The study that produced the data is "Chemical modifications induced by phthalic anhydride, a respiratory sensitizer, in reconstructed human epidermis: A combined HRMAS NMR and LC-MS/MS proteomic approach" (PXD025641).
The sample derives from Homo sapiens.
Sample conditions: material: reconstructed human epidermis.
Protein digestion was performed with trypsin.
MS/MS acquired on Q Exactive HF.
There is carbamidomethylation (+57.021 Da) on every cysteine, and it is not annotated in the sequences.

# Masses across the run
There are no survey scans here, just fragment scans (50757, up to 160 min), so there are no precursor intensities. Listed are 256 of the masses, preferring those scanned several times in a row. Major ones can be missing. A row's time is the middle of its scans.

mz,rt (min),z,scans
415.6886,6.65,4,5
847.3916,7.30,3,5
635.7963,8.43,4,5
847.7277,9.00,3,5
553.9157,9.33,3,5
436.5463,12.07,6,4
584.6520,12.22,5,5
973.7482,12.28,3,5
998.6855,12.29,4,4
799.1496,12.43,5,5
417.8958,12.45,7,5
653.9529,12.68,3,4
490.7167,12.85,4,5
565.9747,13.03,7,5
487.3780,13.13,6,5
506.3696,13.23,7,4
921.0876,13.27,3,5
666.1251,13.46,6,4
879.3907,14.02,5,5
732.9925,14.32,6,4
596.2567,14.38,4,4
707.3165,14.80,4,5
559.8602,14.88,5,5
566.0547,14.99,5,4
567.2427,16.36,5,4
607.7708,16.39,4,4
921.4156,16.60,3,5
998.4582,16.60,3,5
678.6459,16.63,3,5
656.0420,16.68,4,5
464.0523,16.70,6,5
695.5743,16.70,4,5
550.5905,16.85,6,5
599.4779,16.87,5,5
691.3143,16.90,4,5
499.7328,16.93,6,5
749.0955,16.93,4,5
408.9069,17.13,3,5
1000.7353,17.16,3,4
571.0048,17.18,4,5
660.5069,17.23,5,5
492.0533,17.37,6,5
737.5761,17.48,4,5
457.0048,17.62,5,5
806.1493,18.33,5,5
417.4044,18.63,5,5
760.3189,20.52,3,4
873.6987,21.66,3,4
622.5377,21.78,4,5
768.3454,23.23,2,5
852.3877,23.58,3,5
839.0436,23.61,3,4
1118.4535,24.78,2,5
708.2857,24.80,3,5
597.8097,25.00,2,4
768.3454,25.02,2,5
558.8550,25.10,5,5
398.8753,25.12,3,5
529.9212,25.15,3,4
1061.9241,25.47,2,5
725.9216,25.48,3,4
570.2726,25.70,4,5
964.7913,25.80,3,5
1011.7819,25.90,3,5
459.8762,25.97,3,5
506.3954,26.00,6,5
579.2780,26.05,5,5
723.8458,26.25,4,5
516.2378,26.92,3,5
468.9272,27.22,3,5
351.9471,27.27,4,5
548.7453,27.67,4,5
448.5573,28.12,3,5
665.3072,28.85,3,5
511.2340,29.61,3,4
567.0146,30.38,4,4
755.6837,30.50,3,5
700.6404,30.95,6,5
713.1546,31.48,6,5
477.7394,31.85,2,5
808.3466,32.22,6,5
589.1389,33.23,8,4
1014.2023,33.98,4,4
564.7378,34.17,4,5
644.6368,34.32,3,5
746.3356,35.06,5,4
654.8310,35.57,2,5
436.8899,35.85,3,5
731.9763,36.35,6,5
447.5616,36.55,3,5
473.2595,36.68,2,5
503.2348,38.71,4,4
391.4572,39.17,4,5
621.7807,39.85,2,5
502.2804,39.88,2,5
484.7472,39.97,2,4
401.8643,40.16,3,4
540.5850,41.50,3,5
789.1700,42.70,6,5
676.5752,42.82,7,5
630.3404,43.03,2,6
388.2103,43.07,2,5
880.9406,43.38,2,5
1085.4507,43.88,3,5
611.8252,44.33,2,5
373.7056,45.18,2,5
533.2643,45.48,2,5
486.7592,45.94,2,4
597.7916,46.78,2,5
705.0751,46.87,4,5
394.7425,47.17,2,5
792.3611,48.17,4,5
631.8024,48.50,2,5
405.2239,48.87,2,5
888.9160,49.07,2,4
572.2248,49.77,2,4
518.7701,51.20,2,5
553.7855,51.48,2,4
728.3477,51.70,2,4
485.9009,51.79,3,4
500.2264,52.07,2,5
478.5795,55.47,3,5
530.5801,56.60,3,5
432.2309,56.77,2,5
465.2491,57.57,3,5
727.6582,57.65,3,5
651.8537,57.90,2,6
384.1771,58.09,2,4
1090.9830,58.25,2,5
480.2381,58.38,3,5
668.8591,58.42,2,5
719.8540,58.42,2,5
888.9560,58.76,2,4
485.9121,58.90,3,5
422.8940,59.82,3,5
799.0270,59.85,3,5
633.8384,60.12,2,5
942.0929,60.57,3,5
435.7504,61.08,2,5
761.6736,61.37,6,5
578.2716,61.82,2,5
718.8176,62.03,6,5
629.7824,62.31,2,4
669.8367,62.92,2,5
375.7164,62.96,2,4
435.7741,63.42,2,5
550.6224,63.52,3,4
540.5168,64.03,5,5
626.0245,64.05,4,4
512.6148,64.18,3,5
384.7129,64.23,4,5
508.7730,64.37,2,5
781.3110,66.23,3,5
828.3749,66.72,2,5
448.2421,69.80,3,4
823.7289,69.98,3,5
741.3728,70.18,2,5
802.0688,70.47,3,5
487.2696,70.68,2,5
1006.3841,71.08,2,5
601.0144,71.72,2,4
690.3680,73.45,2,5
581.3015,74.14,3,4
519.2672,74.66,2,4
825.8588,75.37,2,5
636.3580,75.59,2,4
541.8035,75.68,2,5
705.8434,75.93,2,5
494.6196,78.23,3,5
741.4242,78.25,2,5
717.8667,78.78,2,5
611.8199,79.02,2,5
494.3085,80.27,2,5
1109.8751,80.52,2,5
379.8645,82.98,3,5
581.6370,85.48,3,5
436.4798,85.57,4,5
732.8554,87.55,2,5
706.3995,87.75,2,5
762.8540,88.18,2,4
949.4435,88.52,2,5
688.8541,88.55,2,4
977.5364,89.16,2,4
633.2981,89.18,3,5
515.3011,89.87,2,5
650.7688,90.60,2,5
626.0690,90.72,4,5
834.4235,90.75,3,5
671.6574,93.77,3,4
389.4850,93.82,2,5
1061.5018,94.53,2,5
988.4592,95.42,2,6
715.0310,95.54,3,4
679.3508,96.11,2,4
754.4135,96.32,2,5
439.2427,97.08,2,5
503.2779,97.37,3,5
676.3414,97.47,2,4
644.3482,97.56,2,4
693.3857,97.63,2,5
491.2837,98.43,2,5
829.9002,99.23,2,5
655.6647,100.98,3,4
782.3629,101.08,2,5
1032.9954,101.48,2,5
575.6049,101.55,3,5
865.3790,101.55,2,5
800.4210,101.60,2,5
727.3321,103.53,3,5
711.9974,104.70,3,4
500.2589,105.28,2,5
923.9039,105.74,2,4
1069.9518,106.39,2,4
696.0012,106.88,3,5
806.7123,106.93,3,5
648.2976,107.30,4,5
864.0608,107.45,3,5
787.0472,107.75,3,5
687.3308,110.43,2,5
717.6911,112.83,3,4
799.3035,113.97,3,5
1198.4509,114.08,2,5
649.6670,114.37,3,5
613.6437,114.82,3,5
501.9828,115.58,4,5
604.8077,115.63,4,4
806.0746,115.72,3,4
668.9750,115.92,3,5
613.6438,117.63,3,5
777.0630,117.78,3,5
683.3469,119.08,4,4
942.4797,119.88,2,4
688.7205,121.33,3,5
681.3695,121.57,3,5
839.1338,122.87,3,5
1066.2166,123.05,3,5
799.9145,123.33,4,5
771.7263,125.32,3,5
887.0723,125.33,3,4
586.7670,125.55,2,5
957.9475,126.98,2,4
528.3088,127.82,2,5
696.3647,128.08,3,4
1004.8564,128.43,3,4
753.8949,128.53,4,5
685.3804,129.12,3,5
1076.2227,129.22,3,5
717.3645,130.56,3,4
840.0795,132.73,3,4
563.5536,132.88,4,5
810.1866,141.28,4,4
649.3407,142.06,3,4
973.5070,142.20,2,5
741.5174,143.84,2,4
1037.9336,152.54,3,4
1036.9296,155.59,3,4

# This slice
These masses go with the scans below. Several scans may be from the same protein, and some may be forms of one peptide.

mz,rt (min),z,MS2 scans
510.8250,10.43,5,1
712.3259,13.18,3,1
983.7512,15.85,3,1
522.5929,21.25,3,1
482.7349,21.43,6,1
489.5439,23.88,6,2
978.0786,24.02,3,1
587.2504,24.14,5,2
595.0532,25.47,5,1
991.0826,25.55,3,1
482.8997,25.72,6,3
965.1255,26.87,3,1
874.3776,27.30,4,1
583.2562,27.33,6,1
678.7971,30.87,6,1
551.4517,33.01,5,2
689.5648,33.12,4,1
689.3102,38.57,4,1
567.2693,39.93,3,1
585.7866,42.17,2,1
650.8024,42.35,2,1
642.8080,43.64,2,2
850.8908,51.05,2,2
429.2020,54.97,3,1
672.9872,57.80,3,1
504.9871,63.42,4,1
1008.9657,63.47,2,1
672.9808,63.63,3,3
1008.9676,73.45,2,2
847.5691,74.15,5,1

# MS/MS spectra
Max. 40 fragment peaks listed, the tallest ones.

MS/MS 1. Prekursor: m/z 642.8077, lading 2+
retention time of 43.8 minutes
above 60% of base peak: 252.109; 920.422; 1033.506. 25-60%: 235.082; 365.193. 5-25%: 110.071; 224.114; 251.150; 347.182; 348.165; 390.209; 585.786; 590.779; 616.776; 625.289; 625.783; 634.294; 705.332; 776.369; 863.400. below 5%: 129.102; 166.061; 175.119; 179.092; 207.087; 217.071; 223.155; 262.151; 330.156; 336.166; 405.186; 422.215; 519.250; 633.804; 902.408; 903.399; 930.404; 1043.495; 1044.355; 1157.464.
Top candidate: NHLGSAWEQSR
Posterior probability: 0.99
Protein: Filaggrin (FLG, P20930)
Marked peaks:
110.071	Imm-H
175.119	y1
223.155	HL-CO internal
224.114	a2
235.082	b2-NH3
251.150	HL internal
252.109	b2
262.151	y2
347.182	b3-H2O
348.165	b3-NH3
365.193	b3
390.209	y3
405.186	b4-NH3
422.215	b4
519.250	y4
585.786	y10++
633.804	p-H2O++
634.294	p-NH3++
705.332	y5
776.369	y6
863.400	y7
902.408	y8-H2O
903.399	y8-NH3
920.422	y8
1033.506	y9

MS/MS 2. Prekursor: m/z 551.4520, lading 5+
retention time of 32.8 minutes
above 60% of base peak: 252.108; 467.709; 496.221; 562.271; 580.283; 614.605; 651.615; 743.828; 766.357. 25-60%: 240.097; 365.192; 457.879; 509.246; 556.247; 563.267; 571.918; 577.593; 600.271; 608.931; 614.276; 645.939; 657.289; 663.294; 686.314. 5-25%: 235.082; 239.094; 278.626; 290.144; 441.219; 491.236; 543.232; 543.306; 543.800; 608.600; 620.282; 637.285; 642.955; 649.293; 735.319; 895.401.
Top candidate: NHLGSAWEQSR[Deamidated]DGSRHPGSHHEDR
Posterior probability: 0.60
Alternatives: NHLGSAWEQSRDGSRHPGSHHEDR isolated at M+1 - 0.20
A deamidated peptide is hard to tell from a heavier isotope of the unmodified one.
Protein: Filaggrin (FLG, P20930)
Marked peaks (first sequence):
235.082	b2-NH3
252.108	b2
278.626	y4++
290.144	y2
365.192	b3
457.879	y12+++
467.709	y8++
491.236	b5-H2O
496.221	y13+++
509.246	b5
556.247	y4
562.271	b6-H2O
577.593	y15+++
580.283	b6
620.282	y16+++
649.293	y11-NH3++
663.294	y17+++
686.314	y12++
735.319	y13-NH3++
743.828	y13++
766.357	b7
895.401	b8

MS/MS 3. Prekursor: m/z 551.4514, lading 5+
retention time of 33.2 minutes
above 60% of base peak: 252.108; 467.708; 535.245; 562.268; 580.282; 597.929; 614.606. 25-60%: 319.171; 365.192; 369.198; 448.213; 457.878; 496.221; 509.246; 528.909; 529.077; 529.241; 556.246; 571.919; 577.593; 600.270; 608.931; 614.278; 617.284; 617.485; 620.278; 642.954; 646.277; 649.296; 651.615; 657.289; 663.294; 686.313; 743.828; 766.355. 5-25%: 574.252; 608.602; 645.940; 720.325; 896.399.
Top candidate: NHLGSAWEQSR[Deamidated]DGSRHPGSHHEDR
Posterior probability: 0.75
Alternatives: NHLGSAWEQSRDGSRHPGSHHEDR isolated at M+1 - 0.05; NHLGSAWEQ[Deamidated]SRDGSRHPGSHHEDR - 0.05
Protein: Filaggrin (FLG, P20930)
Marked peaks (first sequence):
252.108	b2
365.192	b3
457.878	y12+++
467.708	y8++
496.221	y13+++
509.246	b5
556.246	y4
562.268	b6-H2O
577.593	y15+++
580.282	b6
620.278	y16+++
649.296	y11-NH3++
663.294	y17+++
686.313	y12++
743.828	y13++
766.355	b7

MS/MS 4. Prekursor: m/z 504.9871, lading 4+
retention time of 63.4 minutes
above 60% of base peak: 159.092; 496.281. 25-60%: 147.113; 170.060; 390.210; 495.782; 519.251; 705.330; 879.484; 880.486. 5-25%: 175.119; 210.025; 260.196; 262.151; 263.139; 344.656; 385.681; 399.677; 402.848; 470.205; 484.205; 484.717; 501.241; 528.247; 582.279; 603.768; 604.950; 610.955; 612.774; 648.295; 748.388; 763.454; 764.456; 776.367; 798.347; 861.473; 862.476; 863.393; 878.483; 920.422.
Top candidate: WSGSASR[Deamidated]NHLGSAWEQSR
Posterior probability: 0.45
Alternatives: WSGSASRN[Deamidated]HLGSAWEQSR - 0.40
Same sequence; the site is what is uncertain.
Protein: Filaggrin (FLG, P20930)
Marked peaks (first sequence):
159.092	Imm-W
175.119	y1
262.151	y2
344.656	y5-NH3++
390.210	y3
484.205	b9-NH3++
501.241	y4-H2O
519.251	y4
610.955	y17+++
612.774	b12-NH3++
648.295	b13-NH3++
705.330	y5
776.367	y6
863.393	y7
920.422	y8

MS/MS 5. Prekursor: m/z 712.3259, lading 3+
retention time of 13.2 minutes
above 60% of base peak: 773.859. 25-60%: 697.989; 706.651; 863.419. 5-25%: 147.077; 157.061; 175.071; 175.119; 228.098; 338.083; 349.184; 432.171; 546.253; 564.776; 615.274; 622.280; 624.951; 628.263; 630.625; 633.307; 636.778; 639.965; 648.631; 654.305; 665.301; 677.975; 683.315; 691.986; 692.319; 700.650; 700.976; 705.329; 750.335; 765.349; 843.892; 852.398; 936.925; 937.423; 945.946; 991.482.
Top candidate: SSAGER[Deamidated]HGSHHQLQSADSSR
Posterior probability: 0.90
Protein: Filaggrin (FLG, P20930)
Marked peaks:
147.077	a2
157.061	b2-H2O
175.071	b2
175.119	y1
228.098	b3-H2O
349.184	y3
432.171	b5
564.776	y10++
622.280	y6
628.263	b12-NH3++
630.625	y17+++
633.307	y11++
636.778	b12++
654.305	y18+++
683.315	y19+++
705.329	y13++
706.651	p-NH3+++
750.335	y7
765.349	y14-NH3++
773.859	y14++
843.892	y15-NH3++
852.398	y15++
863.419	y8
936.925	y17-NH3++
937.423	b18++
991.482	y9

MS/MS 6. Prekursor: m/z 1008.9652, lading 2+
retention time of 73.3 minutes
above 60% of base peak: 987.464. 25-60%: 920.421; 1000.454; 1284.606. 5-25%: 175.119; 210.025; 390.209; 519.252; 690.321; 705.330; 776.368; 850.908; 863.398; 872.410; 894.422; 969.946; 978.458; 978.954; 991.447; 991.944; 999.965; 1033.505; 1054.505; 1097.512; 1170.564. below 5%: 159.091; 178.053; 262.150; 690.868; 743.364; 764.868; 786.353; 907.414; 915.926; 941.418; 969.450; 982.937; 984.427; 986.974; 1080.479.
Compared with scan 1, this peptide measures about 732.32 Da heavier. Shared peaks include scan 1's y2, y3, y4, y5, y6, y7, y8 and y9. Moved by the same mass: scan 1's b2 to 984.427 (b9 here), b3 to 1097.512 (b10 here).
Top candidate: WSGSASR[Deamidated]NHLGSAWEQSR
Posterior probability: 0.90
Protein: Filaggrin (FLG, P20930)
Marked peaks:
159.091	Imm-W
175.119	y1
262.150	y2
390.209	y3
519.252	y4
705.330	y5
764.868	y13++
776.368	y6
863.398	y7
872.410	y16++
907.414	y17-NH3++
915.926	y17++
920.421	y8
984.427	b9
999.965	p-H2O++
1000.454	p-NH3++
1033.505	y9
1080.479	b10-NH3
1097.512	b10
1170.564	y10
1284.606	y11

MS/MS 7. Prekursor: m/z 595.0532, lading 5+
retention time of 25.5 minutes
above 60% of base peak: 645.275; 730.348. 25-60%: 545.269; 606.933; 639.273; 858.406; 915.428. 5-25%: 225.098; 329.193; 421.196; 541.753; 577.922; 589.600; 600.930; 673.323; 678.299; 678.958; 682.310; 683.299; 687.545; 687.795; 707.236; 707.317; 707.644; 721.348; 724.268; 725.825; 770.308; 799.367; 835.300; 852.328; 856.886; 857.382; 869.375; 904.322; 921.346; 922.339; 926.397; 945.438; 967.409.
Top candidate: QGSHYEQSVDSSGHSGSHHSHTTSQER and a sodium ion in place of a proton (+21.982 Da), position not fixed by the fragments
Posterior probability: 0.40
Protein: Filaggrin (FLG, P20930), if the peptide is right
Marked peaks:
225.098	SH internal
421.196	y7-NH3++
541.753	y9++
577.922	y16+++
606.933	y17+++
645.275	y18+++
678.299	y19+++
682.310	y12++
707.236	b6-NH3
707.317	y20+++
721.348	y6
724.268	b6
725.825	y13++
835.300	b7-NH3
852.328	b7
857.382	y16-H2O++
858.406	y7
921.346	b8-H2O
922.339	b8-NH3
945.438	y8
967.409	y18++

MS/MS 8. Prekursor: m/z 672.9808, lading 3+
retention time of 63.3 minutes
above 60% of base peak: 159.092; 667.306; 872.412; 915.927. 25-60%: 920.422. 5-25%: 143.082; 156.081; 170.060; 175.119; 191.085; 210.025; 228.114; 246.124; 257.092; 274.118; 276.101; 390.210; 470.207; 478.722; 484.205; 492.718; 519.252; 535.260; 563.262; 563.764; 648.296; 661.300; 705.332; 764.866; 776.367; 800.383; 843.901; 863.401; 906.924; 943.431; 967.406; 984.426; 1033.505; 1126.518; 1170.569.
The same neutral mass as scan 6, in a different charge state, but 10 min earlier. A modification may sit on another residue here, which would move the fragments between the two sites. Shared peaks include that scan's y6, y7, y8, y9, y10, y13++, y16++ and y17++.
Top candidate: WSGSASRN[Deamidated]HLGSAWEQSR
Posterior probability: 0.75
Alternatives: WSGSASR[Deamidated]NHLGSAWEQSR - 0.20
Same sequence; the site is what is uncertain.
Protein: Filaggrin (FLG, P20930)
Marked peaks (first sequence):
159.092	Imm-W
175.119	y1
246.124	a2
274.118	b2
390.210	y3
484.205	b9-NH3++
492.718	b9++
519.252	y4
648.296	b13-NH3++
667.306	p-NH3+++
705.332	y5
764.866	y13++
776.367	y6
800.383	y14++
843.901	y15++
863.401	y7
872.412	y16++
906.924	y17-H2O++
915.927	y17++
920.422	y8
967.406	b9-NH3
984.426	b9
1033.505	y9
1170.569	y10

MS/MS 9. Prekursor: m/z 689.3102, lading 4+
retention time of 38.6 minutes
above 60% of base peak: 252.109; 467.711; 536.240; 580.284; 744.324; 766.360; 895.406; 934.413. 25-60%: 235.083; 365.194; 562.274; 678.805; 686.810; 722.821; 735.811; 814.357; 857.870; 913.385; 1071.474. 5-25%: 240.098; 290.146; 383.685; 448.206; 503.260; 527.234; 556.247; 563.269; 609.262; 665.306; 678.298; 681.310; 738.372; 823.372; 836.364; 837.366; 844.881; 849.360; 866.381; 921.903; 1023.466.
Top candidate: NHLGSAWEQSRDGSRHPGSHHEDR isolated at M+2
Posterior probability: 0.60
Alternatives: NHLGSAWEQ[Deamidated]SRDGSRHPGSHHEDR isolated at M+1 - 0.30
A deamidated peptide is hard to tell from a heavier isotope of the unmodified one.
Protein: Filaggrin (FLG, P20930)
Marked peaks (first sequence):
235.083	b2-NH3
252.109	b2
290.146	y2
365.194	b3
383.685	b7++
448.206	b8++
467.711	y8++
527.234	y9-H2O++
536.240	y9++
556.247	y4
562.274	b6-H2O
580.284	b6
738.372	a7
766.360	b7
837.366	y7
895.406	b8
934.413	y8
1023.466	b9
1071.474	y9

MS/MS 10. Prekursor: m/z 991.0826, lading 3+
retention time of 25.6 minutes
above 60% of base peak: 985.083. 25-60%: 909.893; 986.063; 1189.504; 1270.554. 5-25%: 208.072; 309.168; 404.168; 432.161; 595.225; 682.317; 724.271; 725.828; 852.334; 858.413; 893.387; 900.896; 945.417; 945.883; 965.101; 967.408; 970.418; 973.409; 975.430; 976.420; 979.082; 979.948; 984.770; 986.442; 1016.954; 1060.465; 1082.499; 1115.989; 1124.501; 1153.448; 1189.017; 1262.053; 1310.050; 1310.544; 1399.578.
Top candidate: unassigned

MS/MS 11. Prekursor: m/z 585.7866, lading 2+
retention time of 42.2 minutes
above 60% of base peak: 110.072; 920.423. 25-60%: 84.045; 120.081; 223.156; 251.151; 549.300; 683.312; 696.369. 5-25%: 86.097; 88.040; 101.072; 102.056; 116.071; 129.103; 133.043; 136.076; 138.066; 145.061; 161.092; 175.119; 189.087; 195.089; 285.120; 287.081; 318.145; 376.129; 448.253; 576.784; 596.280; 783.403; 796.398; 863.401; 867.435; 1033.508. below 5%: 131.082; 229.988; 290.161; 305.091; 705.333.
Compared with scan 1, the neutral mass is about 114.04 Da lighter. The peaks in common include scan 1's y1, y5, y7, y8 and y9. Moved by the same mass: scan 1's b3 to 251.151 (b2 here).
Top candidate: HLGSAWEQSR
Posterior probability: 0.99
Protein: Filaggrin (FLG, P20930)
Marked peaks:
84.045	Imm-E-H2O
86.097	Imm-L/I
101.072	Imm-Q
102.056	Imm-E
110.072	Imm-H
145.061	GS internal
175.119	y1
223.156	a2
251.151	b2
290.161	b3-H2O
576.784	p-H2O++
705.333	y5
863.401	y7
920.423	y8
1033.508	y9

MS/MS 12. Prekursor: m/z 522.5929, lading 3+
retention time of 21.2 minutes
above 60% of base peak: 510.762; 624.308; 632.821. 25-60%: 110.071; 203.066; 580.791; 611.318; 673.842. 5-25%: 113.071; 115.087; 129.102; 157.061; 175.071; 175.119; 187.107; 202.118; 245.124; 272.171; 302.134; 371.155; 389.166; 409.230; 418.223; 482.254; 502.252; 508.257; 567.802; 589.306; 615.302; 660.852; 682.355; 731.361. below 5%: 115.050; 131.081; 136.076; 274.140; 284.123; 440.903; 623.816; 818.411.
Top candidate: SDVSR[Deamidated]GQSGSRSVSR
Posterior probability: 0.90
Protein: Filaggrin (FLG, P20930)
Marked peaks:
175.071	a2
175.119	y1
187.107	VS internal
203.066	b2
245.124	y2-NH3
274.140	a3
284.123	b3-H2O
302.134	b3
371.155	b4-H2O
389.166	b4
418.223	y8++
482.254	y9++
502.252	y10-NH3++
510.762	y10++
580.791	y11-NH3++
589.306	y11++
623.816	y12-H2O++
624.308	y12-NH3++
632.821	y12++
673.842	y13-NH3++
682.355	y13++
731.361	y14-NH3++
818.411	y8-NH3

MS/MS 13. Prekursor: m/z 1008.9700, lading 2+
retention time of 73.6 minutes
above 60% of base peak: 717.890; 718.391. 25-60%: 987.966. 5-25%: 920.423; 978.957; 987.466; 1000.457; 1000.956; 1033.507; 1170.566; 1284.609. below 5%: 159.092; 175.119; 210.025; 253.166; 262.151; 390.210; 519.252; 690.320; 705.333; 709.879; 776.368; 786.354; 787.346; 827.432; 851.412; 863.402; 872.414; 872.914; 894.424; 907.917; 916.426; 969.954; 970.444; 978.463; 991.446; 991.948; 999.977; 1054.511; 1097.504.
The same precursor as scan 6 and at about the same time. The peaks in common include scan 6's y5, y6, y7, y8, y9, y10, y11 and y16++.
Top candidate: WSGSASR[Deamidated]NHLGSAWEQSR
Posterior probability: 0.70
Alternatives: WSGSASRN[Deamidated]HLGSAWEQSR - 0.10
Same sequence; the site is what is uncertain.
Protein: Filaggrin (FLG, P20930), if the peptide is right
Marked peaks (first sequence):
159.092	Imm-W
175.119	y1
262.151	y2
390.210	y3
519.252	y4
705.333	y5
776.368	y6
863.402	y7
872.414	y16++
872.914	y16++ M+1
920.423	y8
1000.457	p-NH3++
1000.956	p-NH3++ M+1
1033.507	y9
1097.504	b10
1170.566	y10
1284.609	y11

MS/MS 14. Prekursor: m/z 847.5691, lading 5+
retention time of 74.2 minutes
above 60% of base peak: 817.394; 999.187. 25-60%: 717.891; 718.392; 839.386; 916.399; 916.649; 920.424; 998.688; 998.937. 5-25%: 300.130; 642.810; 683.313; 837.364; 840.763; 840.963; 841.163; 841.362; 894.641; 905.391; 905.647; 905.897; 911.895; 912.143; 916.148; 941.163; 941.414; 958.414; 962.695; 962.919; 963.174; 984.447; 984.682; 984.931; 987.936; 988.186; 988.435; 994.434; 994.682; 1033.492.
Top candidate: NQGSSVSQDSDSQGHSEDSERWSGSASRNHLGSAWEQSR isolated at M+1
Posterior probability: 0.20
Alternatives: NQGSSVSQDSDSQGHSEDSERWSGSASRN[Deamidated]HLGSAWEQSR - 0.15; NQGSSVSQDSDSQGHSEDSERWSGSASR[Deamidated]NHLGSAWEQSR - 0.10
Protein: Filaggrin (FLG, P20930), if the peptide is right
Marked peaks (first sequence):
300.130	b3
642.810	y11++
920.424	y8
1033.492	y9

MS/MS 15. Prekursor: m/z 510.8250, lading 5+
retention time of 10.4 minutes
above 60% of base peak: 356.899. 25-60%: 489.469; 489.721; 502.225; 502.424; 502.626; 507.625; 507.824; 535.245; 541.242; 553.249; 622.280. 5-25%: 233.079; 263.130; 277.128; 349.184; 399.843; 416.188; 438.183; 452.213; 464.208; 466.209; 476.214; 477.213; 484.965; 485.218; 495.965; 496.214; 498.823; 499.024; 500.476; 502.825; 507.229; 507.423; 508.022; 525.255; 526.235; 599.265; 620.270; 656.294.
Top candidate: DGSRHPGSHHEDRAGHGHSADSSR isolated at M+1
Posterior probability: 0.90
Protein: Filaggrin (FLG, P20930)
Marked peaks:
277.128	b5++
349.184	y3
399.843	b11+++
416.188	b4
438.183	b12+++
464.208	y4
466.209	b9++
477.213	y9++
525.255	a5
535.245	y5
541.242	y11++
553.249	b5
599.265	b11++
622.280	y6

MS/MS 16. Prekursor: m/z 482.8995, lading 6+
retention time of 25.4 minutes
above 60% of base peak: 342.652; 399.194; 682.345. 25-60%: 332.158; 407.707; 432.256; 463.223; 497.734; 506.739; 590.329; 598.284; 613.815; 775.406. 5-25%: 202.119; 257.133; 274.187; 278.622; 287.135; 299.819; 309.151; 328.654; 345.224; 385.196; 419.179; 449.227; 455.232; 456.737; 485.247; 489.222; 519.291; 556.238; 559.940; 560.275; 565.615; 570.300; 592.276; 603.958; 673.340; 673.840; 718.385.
Top candidate: HGSHHQLQSADSSR[Deamidated]HSGIGHGQASSAVR
Posterior probability: 0.90
Protein: Filaggrin (FLG, P20930)
Marked peaks:
274.187	y2
278.622	b5++
287.135	QSA internal
309.151	b8+++
332.158	SSR[Deamidated] internal
342.652	b6++
345.224	y3
399.194	b7++
419.179	b4
432.256	y4
455.232	y14+++
456.737	y9++
463.223	b8++
485.247	y10++
497.734	b9-H2O++
506.739	b9++
519.291	y5
556.238	b5
565.615	y17+++
570.300	y12++
590.329	y6
603.958	y18+++
613.815	y13++
673.340	y14-H2O++
673.840	y14-H2O++ M+1
682.345	y14++
718.385	y7
775.406	y8

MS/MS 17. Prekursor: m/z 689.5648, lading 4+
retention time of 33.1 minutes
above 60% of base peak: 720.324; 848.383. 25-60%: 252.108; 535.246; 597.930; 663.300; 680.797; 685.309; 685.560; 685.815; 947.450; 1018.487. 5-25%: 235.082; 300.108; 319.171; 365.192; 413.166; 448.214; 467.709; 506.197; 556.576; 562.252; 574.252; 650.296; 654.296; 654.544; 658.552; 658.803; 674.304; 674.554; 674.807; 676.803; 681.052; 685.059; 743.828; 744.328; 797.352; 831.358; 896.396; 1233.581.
Top candidate: NHLGSAWEQ[Deamidated]SRDGSRHPGSHHEDR isolated at M+2
Posterior probability: 0.55
Alternatives: NHLGSAWEQSRDGSRHPGSHHEDR isolated at M+3 - 0.35
A deamidated peptide is hard to tell from a heavier isotope of the unmodified one.
Protein: Filaggrin (FLG, P20930)
Marked peaks (first sequence):
235.082	b2-NH3
252.108	b2
365.192	b3
467.709	y8++
663.300	y17+++
743.828	y13++
744.328	y13++ M+1

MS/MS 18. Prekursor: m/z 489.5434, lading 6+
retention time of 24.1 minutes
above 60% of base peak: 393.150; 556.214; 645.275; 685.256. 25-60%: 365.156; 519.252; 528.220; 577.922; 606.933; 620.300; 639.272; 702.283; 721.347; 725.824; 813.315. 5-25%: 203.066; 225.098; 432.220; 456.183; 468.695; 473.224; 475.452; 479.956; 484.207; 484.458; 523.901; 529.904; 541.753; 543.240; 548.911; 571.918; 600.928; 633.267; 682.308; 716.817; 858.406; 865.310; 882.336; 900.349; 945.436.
Top candidate: [Gln->pyro-Glu]-QGSHYEQSVDSSGHSGSHHSHTTSQER
Posterior probability: 0.99
Protein: Filaggrin (FLG, P20930)
Marked peaks:
203.066	DS internal
225.098	SH internal
365.156	a4
393.150	b4
432.220	y3
473.224	y8++
519.252	y4
528.220	a5
529.904	y14+++
541.753	y9++
548.911	y15+++
556.214	b5
577.922	y16+++
606.933	y17+++
620.300	y5
645.275	y18+++
682.308	y12++
685.256	b6
716.817	y13-H2O++
721.347	y6
725.824	y13++
813.315	b7
858.406	y7
882.336	b8-H2O
900.349	b8
945.436	y8

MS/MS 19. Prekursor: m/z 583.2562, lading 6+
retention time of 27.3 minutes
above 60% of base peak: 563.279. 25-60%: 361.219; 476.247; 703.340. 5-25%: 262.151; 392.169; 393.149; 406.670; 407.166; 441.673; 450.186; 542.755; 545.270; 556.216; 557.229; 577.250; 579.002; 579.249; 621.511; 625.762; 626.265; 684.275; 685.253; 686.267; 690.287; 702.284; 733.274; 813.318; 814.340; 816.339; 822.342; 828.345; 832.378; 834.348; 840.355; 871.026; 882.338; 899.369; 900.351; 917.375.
Top candidate: QGSHYEQSVDSSGHSGSHHSHTTSQERSDVSR isolated at M+1
Posterior probability: 0.45
Alternatives: QGSHYEQSVDSSGHSGSHHSHTTSQ[Deamidated]ERSDVSR - 0.15
A deamidated peptide is hard to tell from a heavier isotope of the unmodified one.
Protein: Filaggrin (FLG, P20930), if the peptide is right
Marked peaks (first sequence):
262.151	y2
361.219	y3
392.169	b4-H2O
393.149	b4-NH3
406.670	b7-H2O++
407.166	b7-NH3++
450.186	b8-H2O++
476.247	y4
545.270	y5-H2O
556.216	b5-NH3
557.229	b10-H2O++
563.279	y5
684.275	b6-H2O
685.253	b6-NH3
702.284	b6
813.318	b7-NH3
822.342	b16++
899.369	b8-H2O
900.351	b8-NH3
917.375	b8

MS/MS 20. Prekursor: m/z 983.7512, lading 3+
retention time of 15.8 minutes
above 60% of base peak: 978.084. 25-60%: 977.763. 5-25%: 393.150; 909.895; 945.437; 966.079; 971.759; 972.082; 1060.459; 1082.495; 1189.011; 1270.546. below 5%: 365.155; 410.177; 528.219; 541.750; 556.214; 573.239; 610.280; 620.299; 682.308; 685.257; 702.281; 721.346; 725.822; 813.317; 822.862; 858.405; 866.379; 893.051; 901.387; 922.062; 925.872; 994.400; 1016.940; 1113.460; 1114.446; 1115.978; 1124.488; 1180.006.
Against scan 18, the neutral mass is about 17.02 Da heavier. Recurring here: that scan's y5, y6, y7, y8, y9++, y12++ and y13++. Moved by the same mass: scan 18's b5 to 573.239, b6 to 702.281.
Top candidate: QGSHYEQSVDSSGHSGSHHSHTTSQER
Posterior probability: 0.99
Protein: Filaggrin (FLG, P20930)
Marked peaks:
393.150	b4-NH3
410.177	b4
541.750	y9++
556.214	b5-NH3
573.239	b5
610.280	y10++
620.299	y5
682.308	y12++
685.257	b6-NH3
702.281	b6
721.346	y6
725.822	y13++
813.317	b7-NH3
822.862	y15++
858.405	y7
866.379	y16++
893.051	y24+++
901.387	y17-NH3++
909.895	y17++
922.062	y25+++
925.872	b18-NH3++
945.437	y8
978.084	p-NH3+++
994.400	b19-NH3++
1016.940	y19++
1060.459	y20++
1082.495	y9
1113.460	b10-H2O
1114.446	b10-NH3
1115.978	y21-NH3++
1124.488	y21++
1180.006	y22-H2O++
1189.011	y22++
1270.546	y23++

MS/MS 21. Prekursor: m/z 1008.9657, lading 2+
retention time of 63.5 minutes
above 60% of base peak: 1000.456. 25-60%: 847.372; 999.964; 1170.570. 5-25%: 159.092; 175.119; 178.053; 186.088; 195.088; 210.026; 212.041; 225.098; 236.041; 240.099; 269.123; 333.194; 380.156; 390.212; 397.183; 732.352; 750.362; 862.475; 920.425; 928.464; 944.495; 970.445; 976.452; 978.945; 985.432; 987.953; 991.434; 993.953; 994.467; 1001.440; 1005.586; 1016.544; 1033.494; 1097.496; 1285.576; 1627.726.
The same precursor as scan 6, but 10 min earlier. A modification may sit on another residue here, which would move the fragments between the two sites. Shared peaks include scan 6's b10, y1, y3, y8, y9 and y10.
Top candidate: WSGSASRN[Deamidated]HLGSAWEQSR
Posterior probability: 0.85
Protein: Filaggrin (FLG, P20930)
Marked peaks:
159.092	Imm-W
175.119	y1
390.212	y3
732.352	b7
847.372	b8
920.425	y8
999.964	p-H2O++
1000.456	p-NH3++
1033.494	y9
1097.496	b10
1170.570	y10
1285.576	y11
1627.726	b15

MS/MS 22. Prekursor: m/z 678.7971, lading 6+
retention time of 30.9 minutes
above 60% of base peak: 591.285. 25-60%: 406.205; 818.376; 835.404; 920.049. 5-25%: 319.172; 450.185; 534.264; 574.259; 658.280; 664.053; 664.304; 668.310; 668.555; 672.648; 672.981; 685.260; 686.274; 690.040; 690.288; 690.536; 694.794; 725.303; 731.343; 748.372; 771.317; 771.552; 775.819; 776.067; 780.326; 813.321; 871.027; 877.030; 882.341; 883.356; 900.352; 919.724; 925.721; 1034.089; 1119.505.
Top candidate: QGSHYEQSVDSSGHSGSHHSHTTSQERSDVSRGQ[Deamidated]SGSR isolated at M+1
Posterior probability: 0.45
Alternatives: QGSHYEQSVDSSGHSGSHHSHTTSQERSDVSRGQSGSR isolated at M+2 - 0.05
A deamidated peptide is hard to tell from a heavier isotope of the unmodified one.
Protein: Filaggrin (FLG, P20930), if the peptide is right
Marked peaks (first sequence):
319.172	y3
406.205	y4
450.185	b8-H2O++
574.259	y6-H2O
685.260	b6-NH3
731.343	y7-NH3
748.372	y7
813.321	b7-NH3
818.376	y8-NH3
835.404	y8
900.352	b8-NH3
925.721	b26+++
1119.505	y11-NH3

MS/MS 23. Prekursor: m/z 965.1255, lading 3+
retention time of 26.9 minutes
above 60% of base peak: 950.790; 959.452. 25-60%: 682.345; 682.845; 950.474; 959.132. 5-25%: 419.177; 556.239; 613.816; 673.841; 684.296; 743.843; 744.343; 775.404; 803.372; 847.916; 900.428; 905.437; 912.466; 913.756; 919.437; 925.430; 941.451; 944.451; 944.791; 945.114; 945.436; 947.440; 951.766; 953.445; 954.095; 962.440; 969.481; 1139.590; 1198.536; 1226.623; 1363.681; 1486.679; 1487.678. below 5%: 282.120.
Top candidate: HGSHHQLQSADSSRHSGIGHGQASSAVR isolated at M+2
Posterior probability: 0.70
Alternatives: HGSHHQLQ[Deamidated]SADSSRHSGIGHGQASSAVR isolated at M+1 - 0.20
A deamidated peptide is hard to tell from a heavier isotope of the unmodified one.
Protein: Filaggrin (FLG, P20930)
Marked peaks (first sequence):
282.120	b3
419.177	b4
556.239	b5
613.816	y13++
682.345	y14++
682.845	y14++ M+1
684.296	b6
775.404	y8
912.466	y9
925.430	b8
953.445	b18-NH3++
969.481	y10
1139.590	y12
1198.536	b11
1226.623	y13
1363.681	y14

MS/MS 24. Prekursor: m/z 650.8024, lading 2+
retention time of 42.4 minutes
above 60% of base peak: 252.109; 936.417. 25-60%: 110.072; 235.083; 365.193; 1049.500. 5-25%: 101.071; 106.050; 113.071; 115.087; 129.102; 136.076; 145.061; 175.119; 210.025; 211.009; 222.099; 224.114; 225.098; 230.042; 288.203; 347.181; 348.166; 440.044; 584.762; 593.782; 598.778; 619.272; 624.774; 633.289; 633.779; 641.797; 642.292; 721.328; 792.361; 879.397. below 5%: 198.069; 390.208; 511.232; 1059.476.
Relative to scan 1, this peptide measures about 15.99 Da heavier. Shared peaks include scan 1's b2, b3, y1 and y3. Moved by the same mass: scan 1's y5 to 721.328, y6 to 792.361, y7 to 879.397, y8 to 936.417, y9 to 1049.500.
Top candidate: NHLGSAW[Oxidation]EQSR
Posterior probability: 0.75
Protein: Filaggrin (FLG, P20930), if the peptide is right
Marked peaks:
101.071	Imm-Q
110.072	Imm-H
145.061	GS internal
175.119	y1
224.114	a2
235.083	b2-NH3
252.109	b2
347.181	b3-H2O
348.166	b3-NH3
365.193	b3
390.208	y3
511.232	b9-H2O++
593.782	y10++
641.797	p-H2O++
642.292	p-NH3++
721.328	y5
792.361	y6
879.397	y7
936.417	y8
1049.500	y9

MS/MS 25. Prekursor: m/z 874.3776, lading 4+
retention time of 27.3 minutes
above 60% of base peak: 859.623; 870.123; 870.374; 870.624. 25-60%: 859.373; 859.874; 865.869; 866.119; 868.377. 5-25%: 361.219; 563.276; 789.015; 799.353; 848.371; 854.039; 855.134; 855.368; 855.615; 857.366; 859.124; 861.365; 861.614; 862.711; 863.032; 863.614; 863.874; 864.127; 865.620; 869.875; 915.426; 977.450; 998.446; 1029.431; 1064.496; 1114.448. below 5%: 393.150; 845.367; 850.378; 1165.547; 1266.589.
Top candidate: QGSHYEQSVDSSGHSGSHHSHTTSQER[Deamidated]SDVSR
Posterior probability: 0.30
Alternatives: QGSHYEQSVDSSGHSGSHHSHTTSQ[Deamidated]ERSDVSR - 0.05
Same sequence; the site is what is uncertain.
Protein: Filaggrin (FLG, P20930), if the peptide is right
Marked peaks (first sequence):
361.219	y3
393.150	b4-NH3
563.276	y5
869.875	p-H2O++++
870.123	p-NH3++++
870.374	p-NH3++++ M+1
870.624	p-NH3++++ M+2
977.450	y8
998.446	y18++
1064.496	y9
1114.448	b10-NH3
1165.547	y10
1266.589	y11

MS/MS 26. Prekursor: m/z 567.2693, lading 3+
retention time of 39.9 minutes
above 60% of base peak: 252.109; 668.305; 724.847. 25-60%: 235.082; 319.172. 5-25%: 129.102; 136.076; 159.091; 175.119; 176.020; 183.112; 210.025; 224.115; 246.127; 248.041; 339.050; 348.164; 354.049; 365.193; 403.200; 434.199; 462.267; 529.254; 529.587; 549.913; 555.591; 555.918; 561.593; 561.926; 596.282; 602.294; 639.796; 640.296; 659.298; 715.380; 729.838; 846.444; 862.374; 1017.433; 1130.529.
Compared with scan 1, the neutral mass is about 415.19 Da heavier. Shared peaks include scan 1's b2, b3 and y1.
Top candidate: NHLGSAWEQSRDGSR
Posterior probability: 0.99
Protein: Filaggrin (FLG, P20930)
Marked peaks:
159.091	Imm-W
175.119	y1
224.115	a2
235.082	b2-NH3
252.109	b2
319.172	y3
348.164	b3-NH3
365.193	b3
403.200	y7++
434.199	y4
529.254	y14+++
529.587	y14+++ M+1
561.593	p-NH3+++
561.926	p-NH3+++ M+1
596.282	y10++
639.796	y11++
640.296	y11++ M+1
659.298	y12-H2O++
668.305	y12++
724.847	y13++

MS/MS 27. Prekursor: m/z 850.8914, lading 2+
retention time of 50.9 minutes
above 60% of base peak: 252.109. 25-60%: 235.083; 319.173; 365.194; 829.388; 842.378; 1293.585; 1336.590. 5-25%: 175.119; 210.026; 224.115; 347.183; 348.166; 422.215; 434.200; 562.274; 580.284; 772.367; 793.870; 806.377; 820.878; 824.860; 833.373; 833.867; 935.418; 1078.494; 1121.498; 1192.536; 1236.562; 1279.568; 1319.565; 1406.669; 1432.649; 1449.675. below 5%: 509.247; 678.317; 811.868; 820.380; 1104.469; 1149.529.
Relative to scan 26, the neutral mass is about 0.98 Da heavier. Shared peaks include that scan's b2, b3, y1, y3 and y4.
Top candidate: NHLGSAWEQSR[Deamidated]DGSR
Posterior probability: 0.90
Protein: Filaggrin (FLG, P20930)
Marked peaks:
175.119	y1
224.115	a2
235.083	b2-NH3
252.109	b2
319.173	y3
347.183	b3-H2O
348.166	b3-NH3
365.194	b3
422.215	b4
434.200	y4
509.247	b5
562.274	b6-H2O
580.284	b6
678.317	y6
793.870	y14++
806.377	y7
842.378	p-NH3++
935.418	y8
1104.469	y9-NH3
1121.498	y9
1192.536	y10
1279.568	y11
1319.565	y12-NH3
1336.590	y12
1432.649	y13-NH3
1449.675	y13

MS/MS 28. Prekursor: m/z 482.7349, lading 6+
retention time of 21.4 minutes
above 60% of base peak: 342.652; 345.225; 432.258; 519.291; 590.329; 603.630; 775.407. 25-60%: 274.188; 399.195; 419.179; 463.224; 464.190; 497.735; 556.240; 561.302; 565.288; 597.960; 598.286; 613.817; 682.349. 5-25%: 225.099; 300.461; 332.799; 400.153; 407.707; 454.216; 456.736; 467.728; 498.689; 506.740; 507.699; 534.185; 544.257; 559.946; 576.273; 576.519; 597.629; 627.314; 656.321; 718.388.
Compared with scan 16, the neutral mass is about 0.99 Da lighter. Recurring here: scan 16's y4, y5, y6, y7, y8, y9++, y13++ and y14++. Shifted by that mass, divided by the ion's charge: that scan's y17+++ to 565.288, y18+++ to 603.630.
Top candidate: HGSHHQLQSADSSRHSGIGHGQASSAVR
Posterior probability: 0.99
Protein: Filaggrin (FLG, P20930)
Marked peaks:
225.099	SH internal
274.188	y2
342.652	b6++
345.225	y3
399.195	b7++
419.179	b4
432.258	y4
454.216	b8-H2O++
456.736	y9++
463.224	b8++
497.735	b9-H2O++
506.740	b9++
519.291	y5
556.240	b5
565.288	y17+++
590.329	y6
603.630	y18+++
613.817	y13++
627.314	y19+++
656.321	y20+++
682.349	y14++
718.388	y7
775.407	y8

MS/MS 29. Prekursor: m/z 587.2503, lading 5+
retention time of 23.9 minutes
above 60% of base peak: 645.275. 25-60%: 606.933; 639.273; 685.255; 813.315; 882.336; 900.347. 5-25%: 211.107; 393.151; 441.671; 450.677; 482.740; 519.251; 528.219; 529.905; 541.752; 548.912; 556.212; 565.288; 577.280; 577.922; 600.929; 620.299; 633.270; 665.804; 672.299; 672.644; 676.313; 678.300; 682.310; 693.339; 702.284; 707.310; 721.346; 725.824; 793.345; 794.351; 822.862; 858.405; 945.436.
The same neutral mass as scan 18, at another charge and at about the same time. The peaks in common include scan 18's y9++, y12++, y13++, y14+++, y15+++, y16+++, y17+++ and y18+++.
Top candidate: [Gln->pyro-Glu]-QGSHYEQSVDSSGHSGSHHSHTTSQER
Posterior probability: 0.99
Protein: Filaggrin (FLG, P20930)
Marked peaks:
393.151	b4
441.671	b8-H2O++
450.677	b8++
519.251	y4
528.219	a5
529.905	y14+++
541.752	y9++
548.912	y15+++
556.212	b5
577.922	y16+++
606.933	y17+++
620.299	y5
645.275	y18+++
678.300	y19+++
682.310	y12++
685.255	b6
707.310	y20+++
721.346	y6
725.824	y13++
794.351	y14++
813.315	b7
822.862	y15++
858.405	y7
882.336	b8-H2O
900.347	b8
945.436	y8

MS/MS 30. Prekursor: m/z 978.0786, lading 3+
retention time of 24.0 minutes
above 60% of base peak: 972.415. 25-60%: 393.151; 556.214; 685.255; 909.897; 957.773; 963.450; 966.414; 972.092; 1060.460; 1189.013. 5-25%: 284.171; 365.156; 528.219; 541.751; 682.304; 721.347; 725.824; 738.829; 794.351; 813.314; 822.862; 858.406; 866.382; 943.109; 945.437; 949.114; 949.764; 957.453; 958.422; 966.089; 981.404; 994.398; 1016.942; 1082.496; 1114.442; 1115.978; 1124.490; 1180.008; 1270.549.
The same neutral mass as scan 29, at another charge and at about the same time. The peaks in common include that scan's y6, y7, y8, y9++, y12++, y13++, y14++ and y15++.
Top candidate: [Gln->pyro-Glu]-QGSHYEQSVDSSGHSGSHHSHTTSQER
Posterior probability: 0.99
Protein: Filaggrin (FLG, P20930)
Marked peaks:
365.156	a4
393.151	b4
528.219	a5
541.751	y9++
556.214	b5
682.304	y12++
685.255	b6
721.347	y6
725.824	y13++
794.351	y14++
813.314	b7
822.862	y15++
858.406	y7
866.382	y16++
909.897	y17++
945.437	y8
981.404	b9-H2O
994.398	b19++
1016.942	y19++
1060.460	y20++
1082.496	y9
1114.442	b10
1115.978	y21-NH3++
1124.490	y21++
1180.008	y22-H2O++
1189.013	y22++
1270.549	y23++

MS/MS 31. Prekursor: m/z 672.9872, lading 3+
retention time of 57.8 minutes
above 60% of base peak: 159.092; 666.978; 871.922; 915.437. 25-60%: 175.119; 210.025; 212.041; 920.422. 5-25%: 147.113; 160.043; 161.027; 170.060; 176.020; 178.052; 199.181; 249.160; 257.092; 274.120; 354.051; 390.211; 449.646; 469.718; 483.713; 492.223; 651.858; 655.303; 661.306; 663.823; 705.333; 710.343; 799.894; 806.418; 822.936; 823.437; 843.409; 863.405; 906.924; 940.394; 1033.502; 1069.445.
Top candidate: WSGSASRNHLGSAWEQSR isolated at M+1
Posterior probability: 0.99
Protein: Filaggrin (FLG, P20930)
Marked peaks:
159.092	Imm-W
175.119	y1
274.120	b2
390.211	y3
483.713	b9-NH3++
492.223	b9++
666.978	p-NH3+++
705.333	y5
799.894	y14++
843.409	y15++
863.405	y7
871.922	y16++
906.924	y17-NH3++
915.437	y17++
920.422	y8
1033.502	y9

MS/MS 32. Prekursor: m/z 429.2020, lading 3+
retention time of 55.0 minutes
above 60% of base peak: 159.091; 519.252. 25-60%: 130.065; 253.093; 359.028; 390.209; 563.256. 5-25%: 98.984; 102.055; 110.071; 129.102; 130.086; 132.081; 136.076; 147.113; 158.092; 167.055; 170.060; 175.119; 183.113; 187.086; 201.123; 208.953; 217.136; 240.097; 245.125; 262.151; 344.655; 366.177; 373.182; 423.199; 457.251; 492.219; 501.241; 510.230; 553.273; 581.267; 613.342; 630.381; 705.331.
Against scan 1, the neutral mass is about 0.98 Da heavier. Shared peaks include scan 1's y1, y2, y3, y4 and y5. Shifted by that mass: scan 1's b2 to 253.093, b3 to 366.177, b4 to 423.199.
Top candidate: N[Deamidated]HLGSAWEQSR
Posterior probability: 0.99
Protein: Filaggrin (FLG, P20930)
Marked peaks:
102.055	Imm-E
110.071	Imm-H
158.092	y1-NH3
159.091	Imm-W
175.119	y1
245.125	y2-NH3
253.093	b2
262.151	y2
344.655	y5-NH3++
366.177	b3
373.182	y3-NH3
390.209	y3
423.199	b4
492.219	b5-H2O
501.241	y4-H2O
510.230	b5
519.252	y4
553.273	a6
563.256	b6-H2O
581.267	b6
705.331	y5

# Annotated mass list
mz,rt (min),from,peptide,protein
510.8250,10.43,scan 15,DGSRHPGSHHEDRAGHGHSADSSR isolated at M+1,FLG
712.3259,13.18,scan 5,SSAGER[Deamidated]HGSHHQLQSADSSR,FLG
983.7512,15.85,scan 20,QGSHYEQSVDSSGHSGSHHSHTTSQER,FLG
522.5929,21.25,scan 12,SDVSR[Deamidated]GQSGSRSVSR,FLG
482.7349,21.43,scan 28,HGSHHQLQSADSSRHSGIGHGQASSAVR,FLG
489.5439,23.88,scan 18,[Gln->pyro-Glu]-QGSHYEQSVDSSGHSGSHHSHTTSQER,FLG
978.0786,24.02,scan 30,[Gln->pyro-Glu]-QGSHYEQSVDSSGHSGSHHSHTTSQER,FLG
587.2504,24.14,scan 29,[Gln->pyro-Glu]-QGSHYEQSVDSSGHSGSHHSHTTSQER,FLG
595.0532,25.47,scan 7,"QGSHYEQSVDSSGHSGSHHSHTTSQER plus a sodium ion in place of a proton (+21.982 Da), site not determined (only a guess)","FLG, if the peptide is right"
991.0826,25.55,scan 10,unknown,-
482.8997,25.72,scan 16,HGSHHQLQSADSSR[Deamidated]HSGIGHGQASSAVR,FLG
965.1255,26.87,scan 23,HGSHHQLQSADSSRHSGIGHGQASSAVR isolated at M+2 (uncertain),FLG
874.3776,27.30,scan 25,QGSHYEQSVDSSGHSGSHHSHTTSQER[Deamidated]SDVSR (only a guess),"FLG, if the peptide is right"
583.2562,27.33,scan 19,QGSHYEQSVDSSGHSGSHHSHTTSQERSDVSR isolated at M+1 (only a guess),"FLG, if the peptide is right"
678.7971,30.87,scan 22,QGSHYEQSVDSSGHSGSHHSHTTSQERSDVSRGQ[Deamidated]SGSR isolated at M+1 (only a guess),"FLG, if the peptide is right"
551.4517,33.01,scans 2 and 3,NHLGSAWEQSR[Deamidated]DGSRHPGSHHEDR (modification uncertain),FLG
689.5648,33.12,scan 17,NHLGSAWEQ[Deamidated]SRDGSRHPGSHHEDR isolated at M+2 (uncertain),FLG
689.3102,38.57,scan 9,NHLGSAWEQSRDGSRHPGSHHEDR isolated at M+2 (uncertain),FLG
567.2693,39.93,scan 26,NHLGSAWEQSRDGSR,FLG
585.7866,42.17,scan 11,HLGSAWEQSR,FLG
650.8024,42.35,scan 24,NHLGSAW[Oxidation]EQSR (uncertain),"FLG, if the peptide is right"
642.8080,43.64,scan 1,NHLGSAWEQSR,FLG
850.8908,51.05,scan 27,NHLGSAWEQSR[Deamidated]DGSR,FLG
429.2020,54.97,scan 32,N[Deamidated]HLGSAWEQSR,FLG
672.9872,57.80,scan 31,WSGSASRNHLGSAWEQSR isolated at M+1,FLG
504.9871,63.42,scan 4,WSGSASR[Deamidated]NHLGSAWEQSR (site uncertain),FLG
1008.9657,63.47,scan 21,WSGSASRN[Deamidated]HLGSAWEQSR,FLG
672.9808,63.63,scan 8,WSGSASRN[Deamidated]HLGSAWEQSR (site uncertain),FLG
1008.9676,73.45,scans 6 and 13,WSGSASR[Deamidated]NHLGSAWEQSR,FLG
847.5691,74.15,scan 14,NQGSSVSQDSDSQGHSEDSERWSGSASRNHLGSAWEQSR isolated at M+1 (only a guess),"FLG, if the peptide is right"

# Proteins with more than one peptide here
- Scans 1, 2, 3, 4, 5, 6, 8, 9, 11, 12, 15, 16, 17, 18, 20, 21, 23, 26, 27, 28, 29, 30, 31 and 32: 10 peptides of Filaggrin (FLG, P20930). These scans cover residues 1825-1866, 1934-1975 and 1999-2032 of its 4061 residues. Scans 7, 13, 14, 19, 22, 24 and 25 may belong here too.